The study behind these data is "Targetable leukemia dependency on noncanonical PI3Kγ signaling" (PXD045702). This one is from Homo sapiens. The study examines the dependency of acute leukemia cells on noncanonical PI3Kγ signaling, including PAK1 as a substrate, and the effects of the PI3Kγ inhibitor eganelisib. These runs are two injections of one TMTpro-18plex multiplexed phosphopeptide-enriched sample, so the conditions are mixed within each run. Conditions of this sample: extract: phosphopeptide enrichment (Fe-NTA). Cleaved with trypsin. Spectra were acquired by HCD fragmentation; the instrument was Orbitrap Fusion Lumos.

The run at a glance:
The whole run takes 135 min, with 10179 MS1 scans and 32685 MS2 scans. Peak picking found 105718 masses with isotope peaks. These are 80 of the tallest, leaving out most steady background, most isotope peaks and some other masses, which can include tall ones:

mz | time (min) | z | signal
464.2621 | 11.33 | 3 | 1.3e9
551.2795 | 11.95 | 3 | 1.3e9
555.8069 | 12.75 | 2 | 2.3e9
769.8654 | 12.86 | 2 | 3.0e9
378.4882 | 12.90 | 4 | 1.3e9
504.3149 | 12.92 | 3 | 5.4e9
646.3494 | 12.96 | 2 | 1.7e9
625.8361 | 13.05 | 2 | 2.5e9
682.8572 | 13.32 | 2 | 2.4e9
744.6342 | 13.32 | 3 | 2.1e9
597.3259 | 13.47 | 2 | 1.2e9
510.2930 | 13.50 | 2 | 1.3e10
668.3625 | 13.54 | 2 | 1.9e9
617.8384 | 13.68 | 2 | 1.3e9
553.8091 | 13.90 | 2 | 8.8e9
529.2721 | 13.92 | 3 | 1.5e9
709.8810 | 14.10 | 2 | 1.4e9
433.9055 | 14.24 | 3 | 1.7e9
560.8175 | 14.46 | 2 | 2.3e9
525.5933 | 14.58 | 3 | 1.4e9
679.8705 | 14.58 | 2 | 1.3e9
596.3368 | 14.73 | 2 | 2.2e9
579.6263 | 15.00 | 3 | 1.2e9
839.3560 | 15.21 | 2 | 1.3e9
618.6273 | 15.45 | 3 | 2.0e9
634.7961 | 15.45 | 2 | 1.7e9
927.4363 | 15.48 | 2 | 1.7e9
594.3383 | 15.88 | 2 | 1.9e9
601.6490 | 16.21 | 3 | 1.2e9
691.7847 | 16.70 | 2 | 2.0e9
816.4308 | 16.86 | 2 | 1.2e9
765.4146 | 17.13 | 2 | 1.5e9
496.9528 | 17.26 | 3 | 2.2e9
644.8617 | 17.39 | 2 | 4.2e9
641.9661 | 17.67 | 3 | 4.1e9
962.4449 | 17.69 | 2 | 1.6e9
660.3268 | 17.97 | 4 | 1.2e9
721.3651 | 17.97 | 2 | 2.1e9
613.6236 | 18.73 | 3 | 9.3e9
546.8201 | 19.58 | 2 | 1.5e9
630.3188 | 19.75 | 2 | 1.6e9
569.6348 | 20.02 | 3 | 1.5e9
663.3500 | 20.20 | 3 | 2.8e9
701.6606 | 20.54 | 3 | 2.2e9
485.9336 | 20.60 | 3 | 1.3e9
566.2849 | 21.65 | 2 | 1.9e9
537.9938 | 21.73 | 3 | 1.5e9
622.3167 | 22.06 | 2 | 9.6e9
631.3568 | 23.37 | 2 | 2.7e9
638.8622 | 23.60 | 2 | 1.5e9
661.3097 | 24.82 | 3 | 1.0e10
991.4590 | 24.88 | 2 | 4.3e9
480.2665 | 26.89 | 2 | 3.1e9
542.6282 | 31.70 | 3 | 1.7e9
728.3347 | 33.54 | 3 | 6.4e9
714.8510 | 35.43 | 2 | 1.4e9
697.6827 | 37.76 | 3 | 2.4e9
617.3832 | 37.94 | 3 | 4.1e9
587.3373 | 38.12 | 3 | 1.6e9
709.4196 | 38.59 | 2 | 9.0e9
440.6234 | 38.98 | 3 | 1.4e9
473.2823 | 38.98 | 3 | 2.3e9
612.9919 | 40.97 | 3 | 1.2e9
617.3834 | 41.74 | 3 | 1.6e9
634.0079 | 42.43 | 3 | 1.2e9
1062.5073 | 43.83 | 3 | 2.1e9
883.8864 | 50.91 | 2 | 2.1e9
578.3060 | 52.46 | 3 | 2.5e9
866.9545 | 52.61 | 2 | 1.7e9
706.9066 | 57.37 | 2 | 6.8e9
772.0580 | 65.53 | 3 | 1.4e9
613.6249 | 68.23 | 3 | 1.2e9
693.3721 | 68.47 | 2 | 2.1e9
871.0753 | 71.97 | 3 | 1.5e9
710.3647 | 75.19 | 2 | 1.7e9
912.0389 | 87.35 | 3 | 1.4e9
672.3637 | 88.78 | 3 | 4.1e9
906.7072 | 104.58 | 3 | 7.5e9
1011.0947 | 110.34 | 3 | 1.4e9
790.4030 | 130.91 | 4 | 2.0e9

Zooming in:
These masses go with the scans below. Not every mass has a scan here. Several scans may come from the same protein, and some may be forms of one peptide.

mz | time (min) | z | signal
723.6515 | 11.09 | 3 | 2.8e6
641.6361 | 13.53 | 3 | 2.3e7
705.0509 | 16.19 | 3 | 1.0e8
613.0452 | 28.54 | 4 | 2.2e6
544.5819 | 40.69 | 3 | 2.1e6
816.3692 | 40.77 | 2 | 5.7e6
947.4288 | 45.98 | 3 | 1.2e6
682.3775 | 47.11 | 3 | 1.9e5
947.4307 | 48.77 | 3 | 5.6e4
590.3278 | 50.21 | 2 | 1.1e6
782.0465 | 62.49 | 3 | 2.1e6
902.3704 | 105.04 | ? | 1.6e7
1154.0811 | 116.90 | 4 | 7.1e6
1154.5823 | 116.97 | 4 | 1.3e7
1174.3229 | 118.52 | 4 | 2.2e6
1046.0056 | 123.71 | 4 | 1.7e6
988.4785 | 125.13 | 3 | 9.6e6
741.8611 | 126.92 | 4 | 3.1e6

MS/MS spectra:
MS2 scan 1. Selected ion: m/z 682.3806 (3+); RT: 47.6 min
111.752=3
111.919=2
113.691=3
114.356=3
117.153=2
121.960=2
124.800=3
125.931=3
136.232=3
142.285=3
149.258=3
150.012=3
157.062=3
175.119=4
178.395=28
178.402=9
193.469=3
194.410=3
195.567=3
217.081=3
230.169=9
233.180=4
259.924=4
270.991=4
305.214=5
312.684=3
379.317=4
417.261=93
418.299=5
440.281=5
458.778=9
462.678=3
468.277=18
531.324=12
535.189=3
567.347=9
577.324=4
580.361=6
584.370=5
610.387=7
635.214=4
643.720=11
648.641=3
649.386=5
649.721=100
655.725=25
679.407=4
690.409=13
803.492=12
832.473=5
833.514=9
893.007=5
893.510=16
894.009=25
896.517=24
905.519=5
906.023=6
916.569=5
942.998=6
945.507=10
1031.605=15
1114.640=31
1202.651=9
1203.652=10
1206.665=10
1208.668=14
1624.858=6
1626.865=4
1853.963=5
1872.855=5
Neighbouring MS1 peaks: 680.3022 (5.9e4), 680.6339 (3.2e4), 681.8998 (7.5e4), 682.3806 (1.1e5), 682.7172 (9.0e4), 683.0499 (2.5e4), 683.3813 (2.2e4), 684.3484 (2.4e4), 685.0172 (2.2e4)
Marked peaks: 580.361 y2, 833.514 y4, 417.261 y4^2, 577.324 b3, 690.409 b4, 803.492 b5, 916.569 b6, 1031.605 b7, 458.778 y5-H3PO4^2, 1114.640 b8-H3PO4, 649.721 prec-H3PO4^3, 305.214 whole tag
Call: (tmtpro)-GSQILLDT(ph)PREK(tmtpro)
Confidence: confident, 99%
Other contenders: nothing close
Protein: S100P-binding protein (S100PBP, Q96BU1)

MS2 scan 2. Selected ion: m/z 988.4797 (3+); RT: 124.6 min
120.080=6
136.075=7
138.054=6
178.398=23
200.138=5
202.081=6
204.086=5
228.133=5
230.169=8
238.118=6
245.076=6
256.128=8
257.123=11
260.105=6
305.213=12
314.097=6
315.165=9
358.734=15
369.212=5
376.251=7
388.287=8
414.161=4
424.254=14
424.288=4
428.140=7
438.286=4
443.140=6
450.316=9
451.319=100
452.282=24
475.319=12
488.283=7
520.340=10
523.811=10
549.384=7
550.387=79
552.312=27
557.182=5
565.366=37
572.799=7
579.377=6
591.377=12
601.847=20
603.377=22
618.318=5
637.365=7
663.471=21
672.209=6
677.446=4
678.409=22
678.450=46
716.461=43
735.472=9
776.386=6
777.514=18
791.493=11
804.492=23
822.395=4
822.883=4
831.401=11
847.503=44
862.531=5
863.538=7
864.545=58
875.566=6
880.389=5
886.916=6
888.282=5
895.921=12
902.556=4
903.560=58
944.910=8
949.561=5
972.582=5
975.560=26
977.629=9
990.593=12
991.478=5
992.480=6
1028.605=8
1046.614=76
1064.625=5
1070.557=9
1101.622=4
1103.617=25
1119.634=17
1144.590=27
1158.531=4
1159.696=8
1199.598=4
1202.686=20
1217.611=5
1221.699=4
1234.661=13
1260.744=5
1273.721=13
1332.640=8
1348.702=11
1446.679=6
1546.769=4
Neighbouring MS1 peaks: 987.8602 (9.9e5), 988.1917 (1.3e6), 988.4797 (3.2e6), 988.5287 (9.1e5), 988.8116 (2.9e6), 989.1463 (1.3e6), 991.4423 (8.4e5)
Marked peaks: 451.319 y1, 550.387 y2, 663.471 y3, 777.514 y4, 864.545 y5, 977.629 y6, 1221.699 y8, 452.282 b1, 565.366 b2, 678.450 b3, 735.472 b4, 1217.611 b8, 1332.640 b9, 1446.679 b10, 804.492 b5-H3PO4, 903.560 b6-H3PO4, 990.593 b7-H3PO4, 1070.557 b7-H2O, 1119.634 b8-H3PO4, 1199.598 b8-H2O, 1234.661 b9-H3PO4, 1348.702 b10-H3PO4, 424.288 a1, 200.138 int(NL-CO), 202.081 int(SN), 228.133 int(NL), 245.076 int(ED), 315.165 int(ISN), 120.080 immonium F, 305.213 whole tag
Call: (tmtpro)-FIIGS(ph)VSEDNS(ph)EDEISNLVK(tmtpro)
Confidence: confident, 98%
Other contenders: nothing close
Protein: Acetyl-CoA carboxylase 1 (ACACA, Q13085)

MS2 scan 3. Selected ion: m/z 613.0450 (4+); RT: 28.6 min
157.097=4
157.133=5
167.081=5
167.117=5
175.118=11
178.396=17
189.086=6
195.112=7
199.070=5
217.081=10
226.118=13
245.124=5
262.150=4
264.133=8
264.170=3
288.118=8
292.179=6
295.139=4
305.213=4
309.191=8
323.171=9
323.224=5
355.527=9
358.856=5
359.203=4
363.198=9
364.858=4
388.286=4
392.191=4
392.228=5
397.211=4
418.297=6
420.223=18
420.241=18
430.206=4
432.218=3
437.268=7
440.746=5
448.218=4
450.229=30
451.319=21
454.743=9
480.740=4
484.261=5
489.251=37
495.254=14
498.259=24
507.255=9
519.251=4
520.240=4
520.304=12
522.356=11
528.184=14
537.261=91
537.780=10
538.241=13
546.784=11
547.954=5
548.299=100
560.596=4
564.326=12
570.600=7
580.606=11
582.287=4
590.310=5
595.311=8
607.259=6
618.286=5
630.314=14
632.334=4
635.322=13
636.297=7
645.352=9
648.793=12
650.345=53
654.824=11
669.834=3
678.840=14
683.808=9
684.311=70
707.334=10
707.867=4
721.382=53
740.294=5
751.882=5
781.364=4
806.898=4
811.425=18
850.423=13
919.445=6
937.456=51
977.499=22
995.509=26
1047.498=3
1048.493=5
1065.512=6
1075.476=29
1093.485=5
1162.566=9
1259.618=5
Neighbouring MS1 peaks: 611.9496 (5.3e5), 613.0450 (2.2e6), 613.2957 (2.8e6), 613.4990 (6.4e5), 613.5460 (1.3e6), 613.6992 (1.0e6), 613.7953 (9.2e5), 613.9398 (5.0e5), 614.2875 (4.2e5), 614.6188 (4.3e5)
Marked peaks: 175.118 y1, 262.150 y2, 363.198 y3, 450.229 y4, 537.261 y5, 650.345 y6, 721.382 y7, 850.423 y8, 937.456 y9, 1065.512 y10, 1162.566 y11, 1259.618 y12, 630.314 y12^2, 678.840 y13^2, 420.241 b1, 548.299 b2, 645.352 b3, 1093.485 b7, 245.124 y2-NH3, 432.218 y4-H2O, 519.251 y5-H2O, 520.240 y5-NH3, 632.334 y6-H2O, 919.445 y9-H2O, 1047.498 y10-H2O, 1048.493 y10-NH3, 669.834 y13-H2O^2, 811.425 b5-H3PO4, 995.509 b7-H3PO4, 1075.476 b7-H2O, 520.304 a2, 167.117 int(PP-CO), 189.086 int(ST), 195.112 int(PP), 199.070 int(SE-H2O), 217.081 int(SE), 226.118 int(QP), 288.118 int(SEA), 323.171 int(QPP), 420.223 int(PPPQ), 507.255 int(PPPQS), 636.297 int(PPPQSE), 305.213 whole tag
Call: (tmtpro)-DQPPS(ph)PSPPPQSEALSSTSR
Confidence: confident, 99%
Other contenders: nothing close
Protein: Vacuolar fusion protein MON1 homolog B (MON1B, Q7L1V2)

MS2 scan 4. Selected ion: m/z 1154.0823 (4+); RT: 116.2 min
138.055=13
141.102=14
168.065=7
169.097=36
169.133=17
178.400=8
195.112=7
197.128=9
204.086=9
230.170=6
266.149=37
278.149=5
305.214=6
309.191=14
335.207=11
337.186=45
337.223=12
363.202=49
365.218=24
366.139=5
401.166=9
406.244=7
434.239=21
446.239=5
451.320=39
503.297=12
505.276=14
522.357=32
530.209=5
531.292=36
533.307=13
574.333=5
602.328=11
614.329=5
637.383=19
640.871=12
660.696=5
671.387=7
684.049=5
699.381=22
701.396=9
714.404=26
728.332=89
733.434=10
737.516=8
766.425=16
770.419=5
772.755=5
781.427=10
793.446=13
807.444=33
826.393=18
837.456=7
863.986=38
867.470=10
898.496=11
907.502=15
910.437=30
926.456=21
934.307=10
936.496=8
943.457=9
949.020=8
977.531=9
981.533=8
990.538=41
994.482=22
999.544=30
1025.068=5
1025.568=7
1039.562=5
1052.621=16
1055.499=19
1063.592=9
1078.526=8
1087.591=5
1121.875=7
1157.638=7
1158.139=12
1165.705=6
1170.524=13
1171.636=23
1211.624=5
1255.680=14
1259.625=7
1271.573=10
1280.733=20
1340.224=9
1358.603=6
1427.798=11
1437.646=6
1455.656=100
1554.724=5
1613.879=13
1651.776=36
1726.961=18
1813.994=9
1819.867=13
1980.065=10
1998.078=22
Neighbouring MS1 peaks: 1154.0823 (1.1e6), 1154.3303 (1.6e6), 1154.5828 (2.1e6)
Marked peaks: 451.320 y1, 522.357 y2, 637.383 y3, 766.425 y4, 926.456 y5, 1055.499 y6, 1170.524 y7, 1271.573 y8, 1358.603 y9, 1455.656 y10, 728.332 y10^2, 1554.724 y11, 1651.776 y12, 826.393 y12^2, 1819.867 y14, 910.437 y14^2, 994.482 y16^2, 1078.526 y18^2, 1259.625 y22^2, 737.516 b1, 1052.621 b4, 1165.705 b5, 1280.733 b6, 640.871 b6^2, 1427.798 b7, 714.404 b7^2, 1613.879 b8, 807.444 b8^2, 1726.961 b9, 863.986 b9^2, 1813.994 b10, 907.502 b10^2, 1437.646 y10-H2O, 898.496 b10-H2O^2, 949.020 b11-H3PO4^2, 1998.078 b12-H3PO4, 999.544 b12-H3PO4^2, 141.102 int(PA-CO), 169.097 int(PA), 169.133 int(PV-CO), 195.112 int(PP), 197.128 int(PV), 266.149 int(PPA), 337.186 int(PAPA), 363.202 int(PPPA), 365.218 int(PAPV), 401.166 int(PSTD), 434.239 int(PPAPA), 505.276 int(PAPAPA), 530.209 int(PSTDE), 531.292 int(PPPAPA), 533.307 int(PAPAPV), 305.214 whole tag
Call: (tmtpro)-K(tmtpro)AEDLDFWLST(ph)TPPPAPAPAPAPVPSTDEC(cam)EDAK(tmtpro)
Confidence: possible, 55%
Other contenders: (tmtpro)-K(tmtpro)AEDLDFWLSTT(ph)PPPAPAPAPAPVPSTDEC(cam)EDAK(tmtpro) (unlikely, 35%); (tmtpro)-K(tmtpro)AEDLDFWLS(ph)TTPPPAPAPAPAPVPSTDEC(cam)EDAK(tmtpro) (unlikely, 10%)
The site of the modification is ambiguous.
Protein: Isoform 2 of AP-3 complex subunit delta-1 (AP3D1, O14617-2)

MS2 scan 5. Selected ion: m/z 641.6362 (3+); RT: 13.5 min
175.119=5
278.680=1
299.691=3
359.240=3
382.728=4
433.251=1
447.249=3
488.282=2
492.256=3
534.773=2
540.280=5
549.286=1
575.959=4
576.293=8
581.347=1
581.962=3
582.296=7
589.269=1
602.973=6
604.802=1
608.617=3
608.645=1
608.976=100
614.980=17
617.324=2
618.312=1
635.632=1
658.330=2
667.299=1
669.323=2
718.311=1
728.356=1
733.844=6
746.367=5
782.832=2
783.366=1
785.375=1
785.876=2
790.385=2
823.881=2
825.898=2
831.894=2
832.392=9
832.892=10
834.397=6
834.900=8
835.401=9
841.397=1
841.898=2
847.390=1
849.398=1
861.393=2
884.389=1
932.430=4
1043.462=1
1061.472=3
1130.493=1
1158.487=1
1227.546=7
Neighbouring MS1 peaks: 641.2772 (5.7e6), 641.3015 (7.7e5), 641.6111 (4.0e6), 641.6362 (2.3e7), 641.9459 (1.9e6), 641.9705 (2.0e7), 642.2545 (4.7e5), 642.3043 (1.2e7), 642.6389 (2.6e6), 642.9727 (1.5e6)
Marked peaks: 175.119 y1, 359.240 y3, 488.282 y4, 617.324 y5, 746.367 y6, 861.393 y7, 932.430 y8, 1061.472 y9, 299.691 b2^2, 589.269 b7^2, 718.311 b9^2, 782.832 b10^2, 728.356 y6-H2O, 1043.462 y9-H2O, 1130.493 y10-H3PO4, 1227.546 y11-H3PO4, 581.347 b2-NH3, 382.728 b4-H3PO4^2, 447.249 b5-H3PO4^2, 540.280 b7-H3PO4^2, 604.802 b8-H3PO4^2, 669.323 b9-H3PO4^2, 733.844 b10-H3PO4^2, 790.385 b11-H3PO4^2, 825.898 b12-H3PO4^2, 608.976 prec-H3PO4^3, 635.632 prec-H2O^3
Call: (tmtpro)-HRPS(ph)EADEEELAR
Confidence: confident, 99%
Other contenders: nothing close
Protein: Isoform 2 of AP-3 complex subunit delta-1 (AP3D1, O14617-2) (or a close relative)

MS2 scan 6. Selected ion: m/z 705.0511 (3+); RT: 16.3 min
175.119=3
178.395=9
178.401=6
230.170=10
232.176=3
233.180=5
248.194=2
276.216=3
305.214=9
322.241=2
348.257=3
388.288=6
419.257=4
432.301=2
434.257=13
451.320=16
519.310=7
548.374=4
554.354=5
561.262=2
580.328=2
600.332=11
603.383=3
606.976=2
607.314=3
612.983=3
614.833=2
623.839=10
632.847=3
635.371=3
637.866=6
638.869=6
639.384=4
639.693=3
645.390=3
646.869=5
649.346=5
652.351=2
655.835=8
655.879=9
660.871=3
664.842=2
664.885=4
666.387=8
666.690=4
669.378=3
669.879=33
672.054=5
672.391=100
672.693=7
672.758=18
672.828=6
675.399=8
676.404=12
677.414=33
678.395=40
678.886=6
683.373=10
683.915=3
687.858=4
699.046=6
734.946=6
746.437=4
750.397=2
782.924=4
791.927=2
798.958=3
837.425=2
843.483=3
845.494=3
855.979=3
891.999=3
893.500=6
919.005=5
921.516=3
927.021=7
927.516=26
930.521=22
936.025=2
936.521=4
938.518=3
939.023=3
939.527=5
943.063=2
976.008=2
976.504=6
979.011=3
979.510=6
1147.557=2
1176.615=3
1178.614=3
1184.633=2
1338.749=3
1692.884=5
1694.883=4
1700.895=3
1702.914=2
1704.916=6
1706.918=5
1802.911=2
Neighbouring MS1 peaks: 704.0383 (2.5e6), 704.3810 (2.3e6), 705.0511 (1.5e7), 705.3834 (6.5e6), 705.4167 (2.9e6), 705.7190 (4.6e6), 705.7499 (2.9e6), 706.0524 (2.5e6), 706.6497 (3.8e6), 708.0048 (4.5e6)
Marked peaks: 451.320 y1, 677.414 y3, 638.869 y5^2, 1694.883 y9, 419.257 b1, 649.346 b3, 750.397 b4, 837.425 b5, 635.371 b6^2, 746.437 y4-H3PO4, 683.915 y7-H3PO4^2, 798.958 y9-H3PO4^2, 1338.749 b7-H3PO4, 669.879 b7-H3PO4^2, 782.924 b9-H3PO4^2, 672.391 prec-H3PO4^3, 699.046 prec-H2O^3, 305.214 whole tag
Call: (tmtpro)-NTETSK(tmtpro)S(ph)PEK(tmtpro)
Confidence: confident, 99%
Other contenders: nothing close
Protein: Isoform 2 of AP-3 complex subunit delta-1 (AP3D1, O14617-2) (or a close relative)

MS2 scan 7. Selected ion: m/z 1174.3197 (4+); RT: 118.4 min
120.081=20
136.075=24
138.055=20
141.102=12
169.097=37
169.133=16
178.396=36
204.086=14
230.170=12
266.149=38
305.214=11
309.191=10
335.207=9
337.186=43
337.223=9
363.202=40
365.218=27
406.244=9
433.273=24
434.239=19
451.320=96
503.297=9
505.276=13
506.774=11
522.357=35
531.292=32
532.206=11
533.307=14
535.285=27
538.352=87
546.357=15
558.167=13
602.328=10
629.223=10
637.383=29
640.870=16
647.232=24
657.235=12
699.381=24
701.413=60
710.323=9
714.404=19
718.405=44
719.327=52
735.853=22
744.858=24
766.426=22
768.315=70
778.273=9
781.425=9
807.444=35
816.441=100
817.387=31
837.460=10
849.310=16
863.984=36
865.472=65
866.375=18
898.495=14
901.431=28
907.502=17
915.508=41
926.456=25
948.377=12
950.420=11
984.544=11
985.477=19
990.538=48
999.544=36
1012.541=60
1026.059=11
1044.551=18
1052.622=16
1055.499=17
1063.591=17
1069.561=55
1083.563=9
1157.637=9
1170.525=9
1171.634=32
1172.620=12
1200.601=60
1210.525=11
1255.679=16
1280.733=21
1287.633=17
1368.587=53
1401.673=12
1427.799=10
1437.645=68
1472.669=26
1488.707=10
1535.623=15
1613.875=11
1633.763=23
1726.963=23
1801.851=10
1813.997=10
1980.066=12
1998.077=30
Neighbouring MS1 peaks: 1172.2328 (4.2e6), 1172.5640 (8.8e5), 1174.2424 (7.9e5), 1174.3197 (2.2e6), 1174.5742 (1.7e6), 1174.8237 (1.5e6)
Marked peaks: 451.320 y1, 522.357 y2, 637.383 y3, 766.426 y4, 926.456 y5, 1055.499 y6, 1170.525 y7, 1535.623 y10, 768.315 y10^2, 866.375 y12^2, 950.420 y14^2, 1052.622 b4, 1280.733 b6, 640.870 b6^2, 1427.799 b7, 714.404 b7^2, 1613.875 b8, 807.444 b8^2, 1726.963 b9, 863.984 b9^2, 1813.997 b10, 907.502 b10^2, 1437.645 y10-H3PO4, 719.327 y10-H3PO4^2, 817.387 y12-H3PO4^2, 1801.851 y14-H3PO4, 901.431 y14-H3PO4^2, 985.477 y16-H3PO4^2, 898.495 b10-H2O^2, 1998.077 b12-H3PO4, 999.544 b12-H3PO4^2, 266.149 int(PPA), 337.186 int(PAPA), 363.202 int(PPPA), 365.218 int(PAPV), 434.239 int(PPAPA), 505.276 int(PAPAPA), 531.292 int(PPPAPA), 533.307 int(PAPAPV), 120.081 immonium F, 305.214 whole tag
Call: (tmtpro)-K(tmtpro)AEDLDFWLSTT(ph)PPPAPAPAPAPVPST(ph)DEC(cam)EDAK(tmtpro) with an M+1 precursor
Confidence: possible, 40%
Other contenders: (tmtpro)-K(tmtpro)AEDLDFWLSTT(ph)PPPAPAPAPAPVPS(ph)TDEC(cam)EDAK(tmtpro) with an M+1 precursor (unlikely, 30%); (tmtpro)-K(tmtpro)AEDLDFWLST(ph)TPPPAPAPAPAPVPST(ph)DEC(cam)EDAK(tmtpro) with an M+1 precursor (unlikely, 15%); (tmtpro)-K(tmtpro)AEDLDFWLST(ph)TPPPAPAPAPAPVPS(ph)TDEC(cam)EDAK(tmtpro) with an M+1 precursor (unlikely, 10%)
The site of the modification is ambiguous.
Protein: Isoform 2 of AP-3 complex subunit delta-1 (AP3D1, O14617-2)

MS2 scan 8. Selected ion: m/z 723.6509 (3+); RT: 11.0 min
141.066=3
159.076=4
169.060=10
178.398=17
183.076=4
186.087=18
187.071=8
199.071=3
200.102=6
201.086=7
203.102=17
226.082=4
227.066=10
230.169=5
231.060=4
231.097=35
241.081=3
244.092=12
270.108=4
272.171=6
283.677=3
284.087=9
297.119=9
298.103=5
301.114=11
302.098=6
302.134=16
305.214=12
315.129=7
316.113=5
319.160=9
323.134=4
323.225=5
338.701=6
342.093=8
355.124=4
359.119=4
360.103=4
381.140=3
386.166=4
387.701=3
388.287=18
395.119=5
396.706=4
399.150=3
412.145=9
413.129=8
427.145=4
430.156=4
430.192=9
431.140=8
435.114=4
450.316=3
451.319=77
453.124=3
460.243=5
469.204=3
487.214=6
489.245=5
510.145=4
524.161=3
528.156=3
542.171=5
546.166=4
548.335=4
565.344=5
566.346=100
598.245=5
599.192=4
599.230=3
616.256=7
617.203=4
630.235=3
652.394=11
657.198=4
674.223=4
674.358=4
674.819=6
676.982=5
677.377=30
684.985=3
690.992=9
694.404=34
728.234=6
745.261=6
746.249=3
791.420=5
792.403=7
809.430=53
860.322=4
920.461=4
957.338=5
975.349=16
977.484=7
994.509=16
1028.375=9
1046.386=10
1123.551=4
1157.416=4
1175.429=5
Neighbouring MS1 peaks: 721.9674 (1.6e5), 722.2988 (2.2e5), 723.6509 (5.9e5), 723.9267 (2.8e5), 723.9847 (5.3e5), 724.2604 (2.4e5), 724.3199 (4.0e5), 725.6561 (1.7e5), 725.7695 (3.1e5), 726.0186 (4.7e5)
Marked peaks: 451.319 y1, 566.346 y2, 283.677 y2^2, 694.404 y3, 809.430 y4, 994.509 y6, 1123.551 y7, 231.097 b2, 302.134 b3, 430.192 b4, 487.214 b5, 616.256 b6, 860.322 b8, 975.349 b9, 1046.386 b10, 1175.429 b11, 548.335 y2-H2O, 677.377 y3-NH3, 338.701 y3-H2O^2, 791.420 y4-H2O, 792.403 y4-NH3, 396.706 y4-NH3^2, 920.461 y5-NH3, 460.243 y5-H2O^2, 977.484 y6-NH3, 489.245 y6-NH3^2, 469.204 b5-H2O, 598.245 b6-H2O, 599.230 b6-NH3, 957.338 b9-H2O, 1028.375 b10-H2O, 1157.416 b11-H2O, 203.102 a2, 159.076 int(GE-CO), 169.060 int(GE-H2O), 183.076 int(EA-H2O), 186.087 int(QG), 187.071 int(GE), 200.102 int(AQ), 201.086 int(EA), 231.060 int(DD), 244.092 int(QD), 297.119 int(QGE-H2O), 298.103 int(GEE-H2O), 301.114 int(GQD), 302.098 int(DDA), 315.129 int(QGE), 316.113 int(GEE), 342.093 int(EDD-H2O), 359.119 int(DQD), 360.103 int(EDD), 386.166 int(EAQG), 430.156 int(EGQD), 431.140 int(GEED), 305.214 whole tag
Call: TEAQGEEDDAEGQDQDK(tmtpro)
Confidence: confident, 99%
Other contenders: nothing close
Protein: Isoform 2 of AP-3 complex subunit delta-1 (AP3D1, O14617-2) (or a close relative)

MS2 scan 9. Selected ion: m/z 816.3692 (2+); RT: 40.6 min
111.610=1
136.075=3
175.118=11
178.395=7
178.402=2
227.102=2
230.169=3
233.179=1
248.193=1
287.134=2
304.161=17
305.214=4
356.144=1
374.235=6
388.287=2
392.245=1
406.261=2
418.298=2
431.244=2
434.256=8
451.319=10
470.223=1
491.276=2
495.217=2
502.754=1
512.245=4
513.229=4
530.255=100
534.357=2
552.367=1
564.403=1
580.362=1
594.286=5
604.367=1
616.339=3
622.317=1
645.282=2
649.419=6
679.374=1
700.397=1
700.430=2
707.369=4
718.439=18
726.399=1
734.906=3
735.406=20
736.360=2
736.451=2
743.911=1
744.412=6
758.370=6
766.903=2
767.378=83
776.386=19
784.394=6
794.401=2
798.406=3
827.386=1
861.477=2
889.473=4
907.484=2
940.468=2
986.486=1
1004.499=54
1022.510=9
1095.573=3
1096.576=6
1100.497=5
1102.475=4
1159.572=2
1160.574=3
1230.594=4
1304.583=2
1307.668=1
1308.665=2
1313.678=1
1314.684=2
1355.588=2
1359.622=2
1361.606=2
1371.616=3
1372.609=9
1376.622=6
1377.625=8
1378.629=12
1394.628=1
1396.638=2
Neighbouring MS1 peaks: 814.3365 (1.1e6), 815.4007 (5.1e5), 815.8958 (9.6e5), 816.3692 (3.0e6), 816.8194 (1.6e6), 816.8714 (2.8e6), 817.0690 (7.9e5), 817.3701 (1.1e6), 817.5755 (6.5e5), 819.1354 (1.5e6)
Marked peaks: 175.118 y1, 304.161 y2, 530.255 y4, 645.282 y5, 758.370 y6, 434.256 b1, 594.286 b2, 707.369 b3, 1102.475 b6, 287.134 y2-NH3, 512.245 y4-H2O, 513.229 y4-NH3, 827.386 y7-H3PO4, 940.468 y8-H3PO4, 1100.497 y9-H3PO4, 776.386 b4-H3PO4, 889.473 b5-H3PO4, 1004.499 b6-H3PO4, 1230.594 b8-H3PO4, 406.261 a1, 679.374 a3, 767.378 prec-H3PO4^2, 227.102 int(PE), 356.144 int(PEE), 305.214 whole tag
Call: (tmtpro)-EC(cam)LS(ph)LDPEER
Confidence: confident, 99%
Other contenders: nothing close
Protein: Isoform 2 of Nuclear receptor coactivator 7 (NCOA7, Q8NI08-2) (or a close relative)

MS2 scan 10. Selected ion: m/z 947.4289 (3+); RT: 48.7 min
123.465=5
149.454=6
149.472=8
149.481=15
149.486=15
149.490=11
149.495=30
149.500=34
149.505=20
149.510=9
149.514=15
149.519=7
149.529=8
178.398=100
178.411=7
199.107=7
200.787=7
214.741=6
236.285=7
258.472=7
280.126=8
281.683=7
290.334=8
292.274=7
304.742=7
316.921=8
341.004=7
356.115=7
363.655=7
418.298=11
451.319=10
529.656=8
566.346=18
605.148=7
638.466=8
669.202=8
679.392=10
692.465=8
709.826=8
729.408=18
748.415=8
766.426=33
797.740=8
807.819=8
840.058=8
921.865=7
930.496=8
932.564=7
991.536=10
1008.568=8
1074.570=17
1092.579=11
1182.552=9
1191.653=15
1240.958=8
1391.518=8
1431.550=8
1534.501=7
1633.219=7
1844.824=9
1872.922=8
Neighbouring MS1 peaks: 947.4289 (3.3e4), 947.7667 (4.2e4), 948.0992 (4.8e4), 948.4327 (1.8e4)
Marked peaks: 451.319 y1, 566.346 y2, 729.408 y3, 418.298 b1, 679.392 b4, 766.426 b5, 991.536 b8, 1092.579 b9, 1191.653 b10, 748.415 b5-H2O, 1074.570 b9-H2O
Call: (tmtpro)-LSSSSPGATVS(ph)PSSS(ph)DAEYDK(tmtpro)
Confidence: unlikely, 20%
Other contenders: (tmtpro)-LSSSSPGATVS(ph)PSS(ph)SDAEYDK(tmtpro) (unlikely, 20%); (tmtpro)-LSSSSPGATVS(ph)PS(ph)SSDAEYDK(tmtpro) (unlikely, 15%); (tmtpro)-LSSSSPGATVSPSS(ph)S(ph)DAEYDK(tmtpro) (unlikely, 10%)
The site of the modification is ambiguous.
Protein: Isoform 2 of Nuclear receptor coactivator 7 (NCOA7, Q8NI08-2) (or a close relative), if the peptide is right

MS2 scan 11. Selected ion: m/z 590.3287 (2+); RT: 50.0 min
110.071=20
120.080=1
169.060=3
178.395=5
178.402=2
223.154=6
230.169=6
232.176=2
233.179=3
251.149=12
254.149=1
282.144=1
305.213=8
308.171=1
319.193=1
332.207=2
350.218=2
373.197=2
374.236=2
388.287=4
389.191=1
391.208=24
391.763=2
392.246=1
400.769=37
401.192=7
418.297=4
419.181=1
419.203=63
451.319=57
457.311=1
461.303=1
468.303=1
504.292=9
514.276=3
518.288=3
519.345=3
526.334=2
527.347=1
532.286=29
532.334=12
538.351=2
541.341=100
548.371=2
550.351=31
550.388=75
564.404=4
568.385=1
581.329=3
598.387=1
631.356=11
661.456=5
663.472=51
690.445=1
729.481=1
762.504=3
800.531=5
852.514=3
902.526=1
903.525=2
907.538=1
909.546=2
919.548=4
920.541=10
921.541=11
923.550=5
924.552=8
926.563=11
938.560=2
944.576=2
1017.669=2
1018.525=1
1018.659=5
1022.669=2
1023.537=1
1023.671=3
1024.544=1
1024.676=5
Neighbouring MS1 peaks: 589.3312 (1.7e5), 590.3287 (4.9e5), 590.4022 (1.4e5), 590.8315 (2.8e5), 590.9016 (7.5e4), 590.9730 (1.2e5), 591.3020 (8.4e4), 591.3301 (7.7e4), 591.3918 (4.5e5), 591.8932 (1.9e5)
Marked peaks: 451.319 y1, 550.388 y2, 663.472 y3, 800.531 y4, 400.769 y4^2, 457.311 y5^2, 169.060 b2-H3PO4, 282.144 b3-H3PO4, 419.203 b4-H3PO4, 532.286 b5-H3PO4, 631.356 b6-H3PO4, 541.341 prec-H3PO4^2, 223.154 int(LH-CO), 251.149 int(LH), 308.171 int(GLH), 350.218 int(HLV), 110.071 immonium H, 305.213 whole tag
Call: (ac)-S(ph)GLHLVK(tmtpro)
Confidence: possible, 60%
Other contenders: nothing close
Protein: Acetyl-CoA carboxylase 1 (ACACA, Q13085) (or a close relative), if the peptide is right

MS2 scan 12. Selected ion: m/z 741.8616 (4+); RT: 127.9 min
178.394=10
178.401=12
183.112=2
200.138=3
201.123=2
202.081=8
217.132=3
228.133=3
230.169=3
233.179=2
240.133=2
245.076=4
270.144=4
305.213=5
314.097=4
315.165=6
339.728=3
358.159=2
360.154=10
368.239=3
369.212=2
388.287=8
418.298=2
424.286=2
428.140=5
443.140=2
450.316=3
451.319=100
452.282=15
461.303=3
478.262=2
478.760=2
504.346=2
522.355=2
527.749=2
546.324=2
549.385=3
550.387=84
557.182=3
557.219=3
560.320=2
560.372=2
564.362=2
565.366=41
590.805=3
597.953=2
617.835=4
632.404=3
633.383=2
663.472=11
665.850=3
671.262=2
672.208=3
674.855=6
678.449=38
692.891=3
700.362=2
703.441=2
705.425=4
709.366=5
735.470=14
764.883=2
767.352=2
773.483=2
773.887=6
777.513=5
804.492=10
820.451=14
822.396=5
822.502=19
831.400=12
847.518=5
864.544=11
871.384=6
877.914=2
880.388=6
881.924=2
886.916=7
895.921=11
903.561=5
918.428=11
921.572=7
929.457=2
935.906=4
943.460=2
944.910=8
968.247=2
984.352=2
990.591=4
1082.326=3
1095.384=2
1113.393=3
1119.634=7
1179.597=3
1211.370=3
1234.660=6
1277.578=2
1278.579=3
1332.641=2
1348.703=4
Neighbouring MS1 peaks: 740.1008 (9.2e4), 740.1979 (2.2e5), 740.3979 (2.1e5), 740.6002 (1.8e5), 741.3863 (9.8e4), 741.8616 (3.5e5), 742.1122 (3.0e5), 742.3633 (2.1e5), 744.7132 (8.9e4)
Marked peaks: 451.319 y1, 550.387 y2, 663.472 y3, 777.513 y4, 864.544 y5, 452.282 b1, 565.366 b2, 678.449 b3, 735.470 b4, 822.502 b5, 921.572 b6, 1332.641 b9, 847.518 y5-NH3, 804.492 b5-H2O, 903.561 b6-H2O, 990.591 b7-H3PO4, 1119.634 b8-H3PO4, 1234.660 b9-H3PO4, 1348.703 b10-H3PO4, 424.286 a1, 183.112 int(IS-H2O), 200.138 int(NL-CO), 201.123 int(IS), 202.081 int(SN), 228.133 int(NL), 245.076 int(ED), 315.165 int(ISN), 358.159 int(DEI), 305.213 whole tag
Call: (tmtpro)-FIIGSVS(ph)EDNS(ph)EDEISNLVK(tmtpro) with an M+1 precursor
Confidence: confident, 99%
Other contenders: nothing close
Protein: Acetyl-CoA carboxylase 1 (ACACA, Q13085)

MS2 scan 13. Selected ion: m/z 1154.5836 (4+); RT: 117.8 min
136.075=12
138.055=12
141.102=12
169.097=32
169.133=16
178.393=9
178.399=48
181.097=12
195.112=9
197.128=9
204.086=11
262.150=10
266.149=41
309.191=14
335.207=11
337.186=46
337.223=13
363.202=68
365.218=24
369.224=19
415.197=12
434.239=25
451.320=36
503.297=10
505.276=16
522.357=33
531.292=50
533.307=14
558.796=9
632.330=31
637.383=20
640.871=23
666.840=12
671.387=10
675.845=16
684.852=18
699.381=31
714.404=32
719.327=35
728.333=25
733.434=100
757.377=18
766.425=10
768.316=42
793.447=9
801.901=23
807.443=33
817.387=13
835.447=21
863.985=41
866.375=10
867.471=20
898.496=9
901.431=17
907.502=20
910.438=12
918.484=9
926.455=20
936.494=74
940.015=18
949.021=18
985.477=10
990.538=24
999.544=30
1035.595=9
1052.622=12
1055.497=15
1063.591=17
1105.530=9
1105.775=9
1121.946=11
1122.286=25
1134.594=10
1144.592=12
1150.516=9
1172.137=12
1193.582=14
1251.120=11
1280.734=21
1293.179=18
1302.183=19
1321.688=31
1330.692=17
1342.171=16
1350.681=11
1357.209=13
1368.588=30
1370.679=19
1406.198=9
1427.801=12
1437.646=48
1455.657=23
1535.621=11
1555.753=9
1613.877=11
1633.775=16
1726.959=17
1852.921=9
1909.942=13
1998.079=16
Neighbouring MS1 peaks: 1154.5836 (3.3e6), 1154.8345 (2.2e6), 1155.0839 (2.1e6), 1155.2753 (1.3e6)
Marked peaks: 451.320 y1, 522.357 y2, 637.383 y3, 766.425 y4, 926.455 y5, 1055.497 y6, 1535.621 y10, 768.316 y10^2, 866.375 y12^2, 1052.622 b4, 1280.734 b6, 640.871 b6^2, 1427.801 b7, 714.404 b7^2, 1613.877 b8, 807.443 b8^2, 1726.959 b9, 863.985 b9^2, 907.502 b10^2, 1437.646 y10-H3PO4, 719.327 y10-H3PO4^2, 1633.775 y12-H3PO4, 817.387 y12-H3PO4^2, 901.431 y14-H3PO4^2, 985.477 y16-H3PO4^2, 1035.595 b4-NH3, 898.496 b10-H2O^2, 949.021 b11-H2O^2, 1998.079 b12-H2O, 999.544 b12-H2O^2, 266.149 int(PPA), 337.186 int(PAPA), 363.202 int(PPPA), 365.218 int(PAPV), 434.239 int(PPAPA), 505.276 int(PAPAPA), 531.292 int(PPPAPA), 533.307 int(PAPAPV)
Call: (tmtpro)-K(tmtpro)AEDLDFWLSTTPPPAPAPAPAPVPST(ph)DEC(cam)EDAK(tmtpro) with an M+2 precursor
Confidence: possible, 45%
Other contenders: (tmtpro)-K(tmtpro)AEDLDFWLSTTPPPAPAPAPAPVPS(ph)TDEC(cam)EDAK(tmtpro) with an M+2 precursor (possible, 40%)
The site of the modification is ambiguous.
Protein: Isoform 2 of AP-3 complex subunit delta-1 (AP3D1, O14617-2)

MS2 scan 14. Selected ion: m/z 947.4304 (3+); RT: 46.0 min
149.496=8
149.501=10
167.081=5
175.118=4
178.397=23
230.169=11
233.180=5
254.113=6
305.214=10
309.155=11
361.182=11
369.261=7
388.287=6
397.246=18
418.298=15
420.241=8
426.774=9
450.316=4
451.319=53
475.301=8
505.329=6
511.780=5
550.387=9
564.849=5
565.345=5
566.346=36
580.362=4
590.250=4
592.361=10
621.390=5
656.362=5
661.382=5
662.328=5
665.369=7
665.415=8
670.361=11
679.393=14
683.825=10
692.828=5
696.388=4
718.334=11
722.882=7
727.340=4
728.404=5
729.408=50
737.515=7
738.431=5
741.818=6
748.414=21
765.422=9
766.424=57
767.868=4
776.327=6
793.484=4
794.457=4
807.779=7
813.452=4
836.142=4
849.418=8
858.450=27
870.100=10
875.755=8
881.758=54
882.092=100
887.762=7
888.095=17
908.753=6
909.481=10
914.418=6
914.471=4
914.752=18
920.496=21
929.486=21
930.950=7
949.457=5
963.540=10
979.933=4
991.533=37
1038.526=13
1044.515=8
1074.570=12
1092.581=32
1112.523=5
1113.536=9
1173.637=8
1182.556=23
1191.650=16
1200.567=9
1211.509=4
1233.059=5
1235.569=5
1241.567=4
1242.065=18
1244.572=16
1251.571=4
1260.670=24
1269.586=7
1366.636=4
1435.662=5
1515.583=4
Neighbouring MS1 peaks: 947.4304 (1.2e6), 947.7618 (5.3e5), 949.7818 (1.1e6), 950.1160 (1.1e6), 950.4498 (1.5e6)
Marked peaks: 451.319 y1, 566.346 y2, 729.408 y3, 858.450 y4, 929.486 y5, 1044.515 y6, 1211.509 y7, 741.818 y10^2, 418.298 b1, 505.329 b2, 592.361 b3, 679.393 b4, 766.424 b5, 920.496 b7, 991.533 b8, 1092.581 b9, 1191.650 b10, 1113.536 y7-H3PO4, 1200.567 y8-H3PO4, 692.828 y10-H3PO4^2, 776.327 y11-H3PO4^2, 661.382 b4-H2O, 748.414 b5-H2O, 1074.570 b9-H2O, 1173.637 b10-H2O, 1260.670 b11-H3PO4, 738.431 a5, 963.540 a8, 305.214 whole tag
Call: (tmtpro)-LSSSSPGATVS(ph)PSSS(ph)DAEYDK(tmtpro)
Confidence: probable, 90%
Other contenders: (tmtpro)-LSSSSPGATVS(ph)PSS(ph)SDAEYDK(tmtpro) (unlikely, 5%)
The site of the modification is ambiguous.
Protein: Isoform 2 of Nuclear receptor coactivator 7 (NCOA7, Q8NI08-2) (or a close relative)

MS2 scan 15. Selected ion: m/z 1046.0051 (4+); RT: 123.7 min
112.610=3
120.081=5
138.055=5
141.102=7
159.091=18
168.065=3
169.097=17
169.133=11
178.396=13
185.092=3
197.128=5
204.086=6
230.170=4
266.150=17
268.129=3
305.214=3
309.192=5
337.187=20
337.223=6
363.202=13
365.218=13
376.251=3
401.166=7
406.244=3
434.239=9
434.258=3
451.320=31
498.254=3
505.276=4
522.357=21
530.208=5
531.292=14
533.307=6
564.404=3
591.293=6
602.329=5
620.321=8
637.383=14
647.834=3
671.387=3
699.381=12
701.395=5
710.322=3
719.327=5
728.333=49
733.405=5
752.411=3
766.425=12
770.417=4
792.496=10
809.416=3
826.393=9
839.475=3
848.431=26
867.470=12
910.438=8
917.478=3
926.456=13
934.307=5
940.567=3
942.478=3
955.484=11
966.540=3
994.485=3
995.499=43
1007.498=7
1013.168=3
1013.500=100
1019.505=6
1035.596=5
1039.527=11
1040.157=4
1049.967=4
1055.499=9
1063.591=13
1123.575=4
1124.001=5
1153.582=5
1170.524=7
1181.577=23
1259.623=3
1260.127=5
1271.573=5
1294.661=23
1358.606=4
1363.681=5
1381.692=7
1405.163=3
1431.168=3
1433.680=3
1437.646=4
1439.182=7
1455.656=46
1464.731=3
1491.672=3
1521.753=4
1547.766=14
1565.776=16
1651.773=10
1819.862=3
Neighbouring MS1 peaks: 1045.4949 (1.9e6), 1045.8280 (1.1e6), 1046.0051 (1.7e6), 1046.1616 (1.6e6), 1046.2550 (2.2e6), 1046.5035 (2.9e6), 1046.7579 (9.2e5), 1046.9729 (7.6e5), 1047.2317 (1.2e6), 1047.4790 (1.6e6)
Marked peaks: 451.320 y1, 522.357 y2, 637.383 y3, 766.425 y4, 926.456 y5, 1055.499 y6, 1170.524 y7, 1271.573 y8, 1358.606 y9, 1455.656 y10, 728.333 y10^2, 1651.773 y12, 826.393 y12^2, 1819.862 y14, 910.438 y14^2, 994.485 y16^2, 1259.623 y22^2, 376.251 b1, 620.321 b3, 733.405 b4, 848.431 b5, 995.499 b6, 1181.577 b7, 1294.661 b8, 1381.692 b9, 1437.646 y10-H2O, 719.327 y10-H2O^2, 1363.681 b9-H2O, 1464.731 b10-H2O, 1565.776 b11-H3PO4, 1153.582 a7, 141.102 int(PA-CO), 169.097 int(PA), 169.133 int(PV-CO), 185.092 int(PS), 197.128 int(PV), 266.150 int(PPA), 337.187 int(PAPA), 363.202 int(PPPA), 365.218 int(PAPV), 401.166 int(PSTD), 434.239 int(PPAPA), 505.276 int(PAPAPA), 530.208 int(PSTDE), 531.292 int(PPPAPA), 533.307 int(PAPAPV), 120.081 immonium F, 159.091 immonium W, 305.214 whole tag, 1260.127 y22^2 M+1
Call: (tmtpro)-AEDLDFWLSTT(ph)PPPAPAPAPAPVPSTDEC(cam)EDAK(tmtpro)
Confidence: likely, 70%
Other contenders: (tmtpro)-AEDLDFWLST(ph)TPPPAPAPAPAPVPSTDEC(cam)EDAK(tmtpro) (unlikely, 25%)
The site of the modification is ambiguous.
Protein: Isoform 2 of AP-3 complex subunit delta-1 (AP3D1, O14617-2)

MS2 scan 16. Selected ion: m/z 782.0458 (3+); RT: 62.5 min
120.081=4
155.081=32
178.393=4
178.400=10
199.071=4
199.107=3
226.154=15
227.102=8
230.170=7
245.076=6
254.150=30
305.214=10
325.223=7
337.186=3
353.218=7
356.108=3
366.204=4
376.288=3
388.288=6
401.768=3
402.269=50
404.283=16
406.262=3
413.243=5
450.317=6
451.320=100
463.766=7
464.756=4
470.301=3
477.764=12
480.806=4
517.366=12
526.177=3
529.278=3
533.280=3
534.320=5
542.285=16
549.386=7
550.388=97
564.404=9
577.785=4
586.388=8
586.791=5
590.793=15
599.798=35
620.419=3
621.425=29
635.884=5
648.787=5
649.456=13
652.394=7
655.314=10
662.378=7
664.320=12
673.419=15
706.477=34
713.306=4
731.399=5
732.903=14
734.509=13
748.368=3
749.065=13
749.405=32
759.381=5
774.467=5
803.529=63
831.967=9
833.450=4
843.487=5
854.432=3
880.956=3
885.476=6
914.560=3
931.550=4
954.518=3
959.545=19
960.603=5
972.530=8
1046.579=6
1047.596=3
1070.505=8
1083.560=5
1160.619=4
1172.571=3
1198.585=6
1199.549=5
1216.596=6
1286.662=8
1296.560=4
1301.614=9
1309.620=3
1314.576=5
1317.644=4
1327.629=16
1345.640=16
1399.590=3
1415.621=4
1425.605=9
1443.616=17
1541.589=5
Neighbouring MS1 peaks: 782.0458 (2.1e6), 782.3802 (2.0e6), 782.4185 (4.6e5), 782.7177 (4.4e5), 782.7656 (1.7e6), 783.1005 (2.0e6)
Marked peaks: 451.320 y1, 550.388 y2, 649.456 y3, 706.477 y4, 803.529 y5, 402.269 y5^2, 1047.596 y7, 404.283 b1, 517.366 b2, 1541.589 b10, 914.560 y6-H2O, 586.388 b3-H3PO4, 673.419 b4-H3PO4, 774.467 b5-H3PO4, 854.432 b5-H2O, 1070.505 b7-H3PO4, 1199.549 b8-H3PO4, 1314.576 b9-H3PO4, 1443.616 b10-H3PO4, 376.288 a1, 1172.571 prec^2, 155.081 int(PG), 199.107 int(EP-CO), 227.102 int(EP), 245.076 int(ED), 254.150 int(PGV), 353.218 int(PGVV), 305.214 whole tag
Call: (tmtpro)-VLS(ph)STS(ph)EEDEPGVVK(tmtpro)
Confidence: likely, 65%
Other contenders: (tmtpro)-VLSS(ph)TS(ph)EEDEPGVVK(tmtpro) (unlikely, 25%); (tmtpro)-VLSST(ph)S(ph)EEDEPGVVK(tmtpro) (unlikely, 5%)
The site of the modification is ambiguous.
Protein: Isoform 2 of Nuclear receptor coactivator 7 (NCOA7, Q8NI08-2) (or a close relative)

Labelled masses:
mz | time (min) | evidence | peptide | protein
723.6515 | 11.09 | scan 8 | TEAQGEEDDAEGQDQDK(tmtpro) | AP3D1 (or a close relative)
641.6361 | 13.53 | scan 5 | (tmtpro)-HRPS(ph)EADEEELAR | AP3D1 (or a close relative)
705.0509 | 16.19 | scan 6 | (tmtpro)-NTETSK(tmtpro)S(ph)PEK(tmtpro) | AP3D1 (or a close relative)
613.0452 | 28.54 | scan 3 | (tmtpro)-DQPPS(ph)PSPPPQSEALSSTSR | MON1B
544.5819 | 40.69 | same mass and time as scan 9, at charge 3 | (tmtpro)-EC(cam)LS(ph)LDPEER | NCOA7 (or a close relative)
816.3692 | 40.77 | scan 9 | (tmtpro)-EC(cam)LS(ph)LDPEER | NCOA7 (or a close relative)
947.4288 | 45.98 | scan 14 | (tmtpro)-LSSSSPGATVS(ph)PSSS(ph)DAEYDK(tmtpro) (site uncertain) | NCOA7 (or a close relative)
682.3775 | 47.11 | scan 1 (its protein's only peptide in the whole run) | (tmtpro)-GSQILLDT(ph)PREK(tmtpro) | S100PBP (rests on one peptide)
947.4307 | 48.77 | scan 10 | (tmtpro)-LSSSSPGATVS(ph)PSSS(ph)DAEYDK(tmtpro) (only a guess) | NCOA7 (or a close relative), if the peptide is right
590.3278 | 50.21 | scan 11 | (ac)-S(ph)GLHLVK(tmtpro) (uncertain) | ACACA (or a close relative), if the peptide is right
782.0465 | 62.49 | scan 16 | (tmtpro)-VLS(ph)STS(ph)EEDEPGVVK(tmtpro) (site uncertain) | NCOA7 (or a close relative)
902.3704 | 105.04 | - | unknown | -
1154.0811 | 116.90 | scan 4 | (tmtpro)-K(tmtpro)AEDLDFWLST(ph)TPPPAPAPAPAPVPSTDEC(cam)EDAK(tmtpro) (site uncertain) | AP3D1
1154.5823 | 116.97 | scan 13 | (tmtpro)-K(tmtpro)AEDLDFWLSTTPPPAPAPAPAPVPST(ph)DEC(cam)EDAK(tmtpro) with an M+2 precursor (site uncertain) | AP3D1
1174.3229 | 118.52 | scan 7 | (tmtpro)-K(tmtpro)AEDLDFWLSTT(ph)PPPAPAPAPAPVPST(ph)DEC(cam)EDAK(tmtpro) with an M+1 precursor (site uncertain) | AP3D1
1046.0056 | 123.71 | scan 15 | (tmtpro)-AEDLDFWLSTT(ph)PPPAPAPAPAPVPSTDEC(cam)EDAK(tmtpro) (site uncertain) | AP3D1
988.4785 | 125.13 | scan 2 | (tmtpro)-FIIGS(ph)VSEDNS(ph)EDEISNLVK(tmtpro) | ACACA
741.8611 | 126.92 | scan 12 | (tmtpro)-FIIGSVS(ph)EDNS(ph)EDEISNLVK(tmtpro) with an M+1 precursor | ACACA

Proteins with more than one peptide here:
- Scans 4, 5, 6, 7, 8, 13 and 15: 5 peptides of Isoform 2 of AP-3 complex subunit delta-1 (AP3D1, O14617-2). These scans cover residues 564-576, 732-741 and 776-826 of its 1112 residues. 3 of the peptides could also come from a close relative.
- Scans 9, 14 and 16: 3 peptides of Isoform 2 of Nuclear receptor coactivator 7 (NCOA7, Q8NI08-2). These scans cover residues 169-189, 206-220 and 427-436 of its 931 residues. Each could also come from a close relative. Scan 10 may belong here too.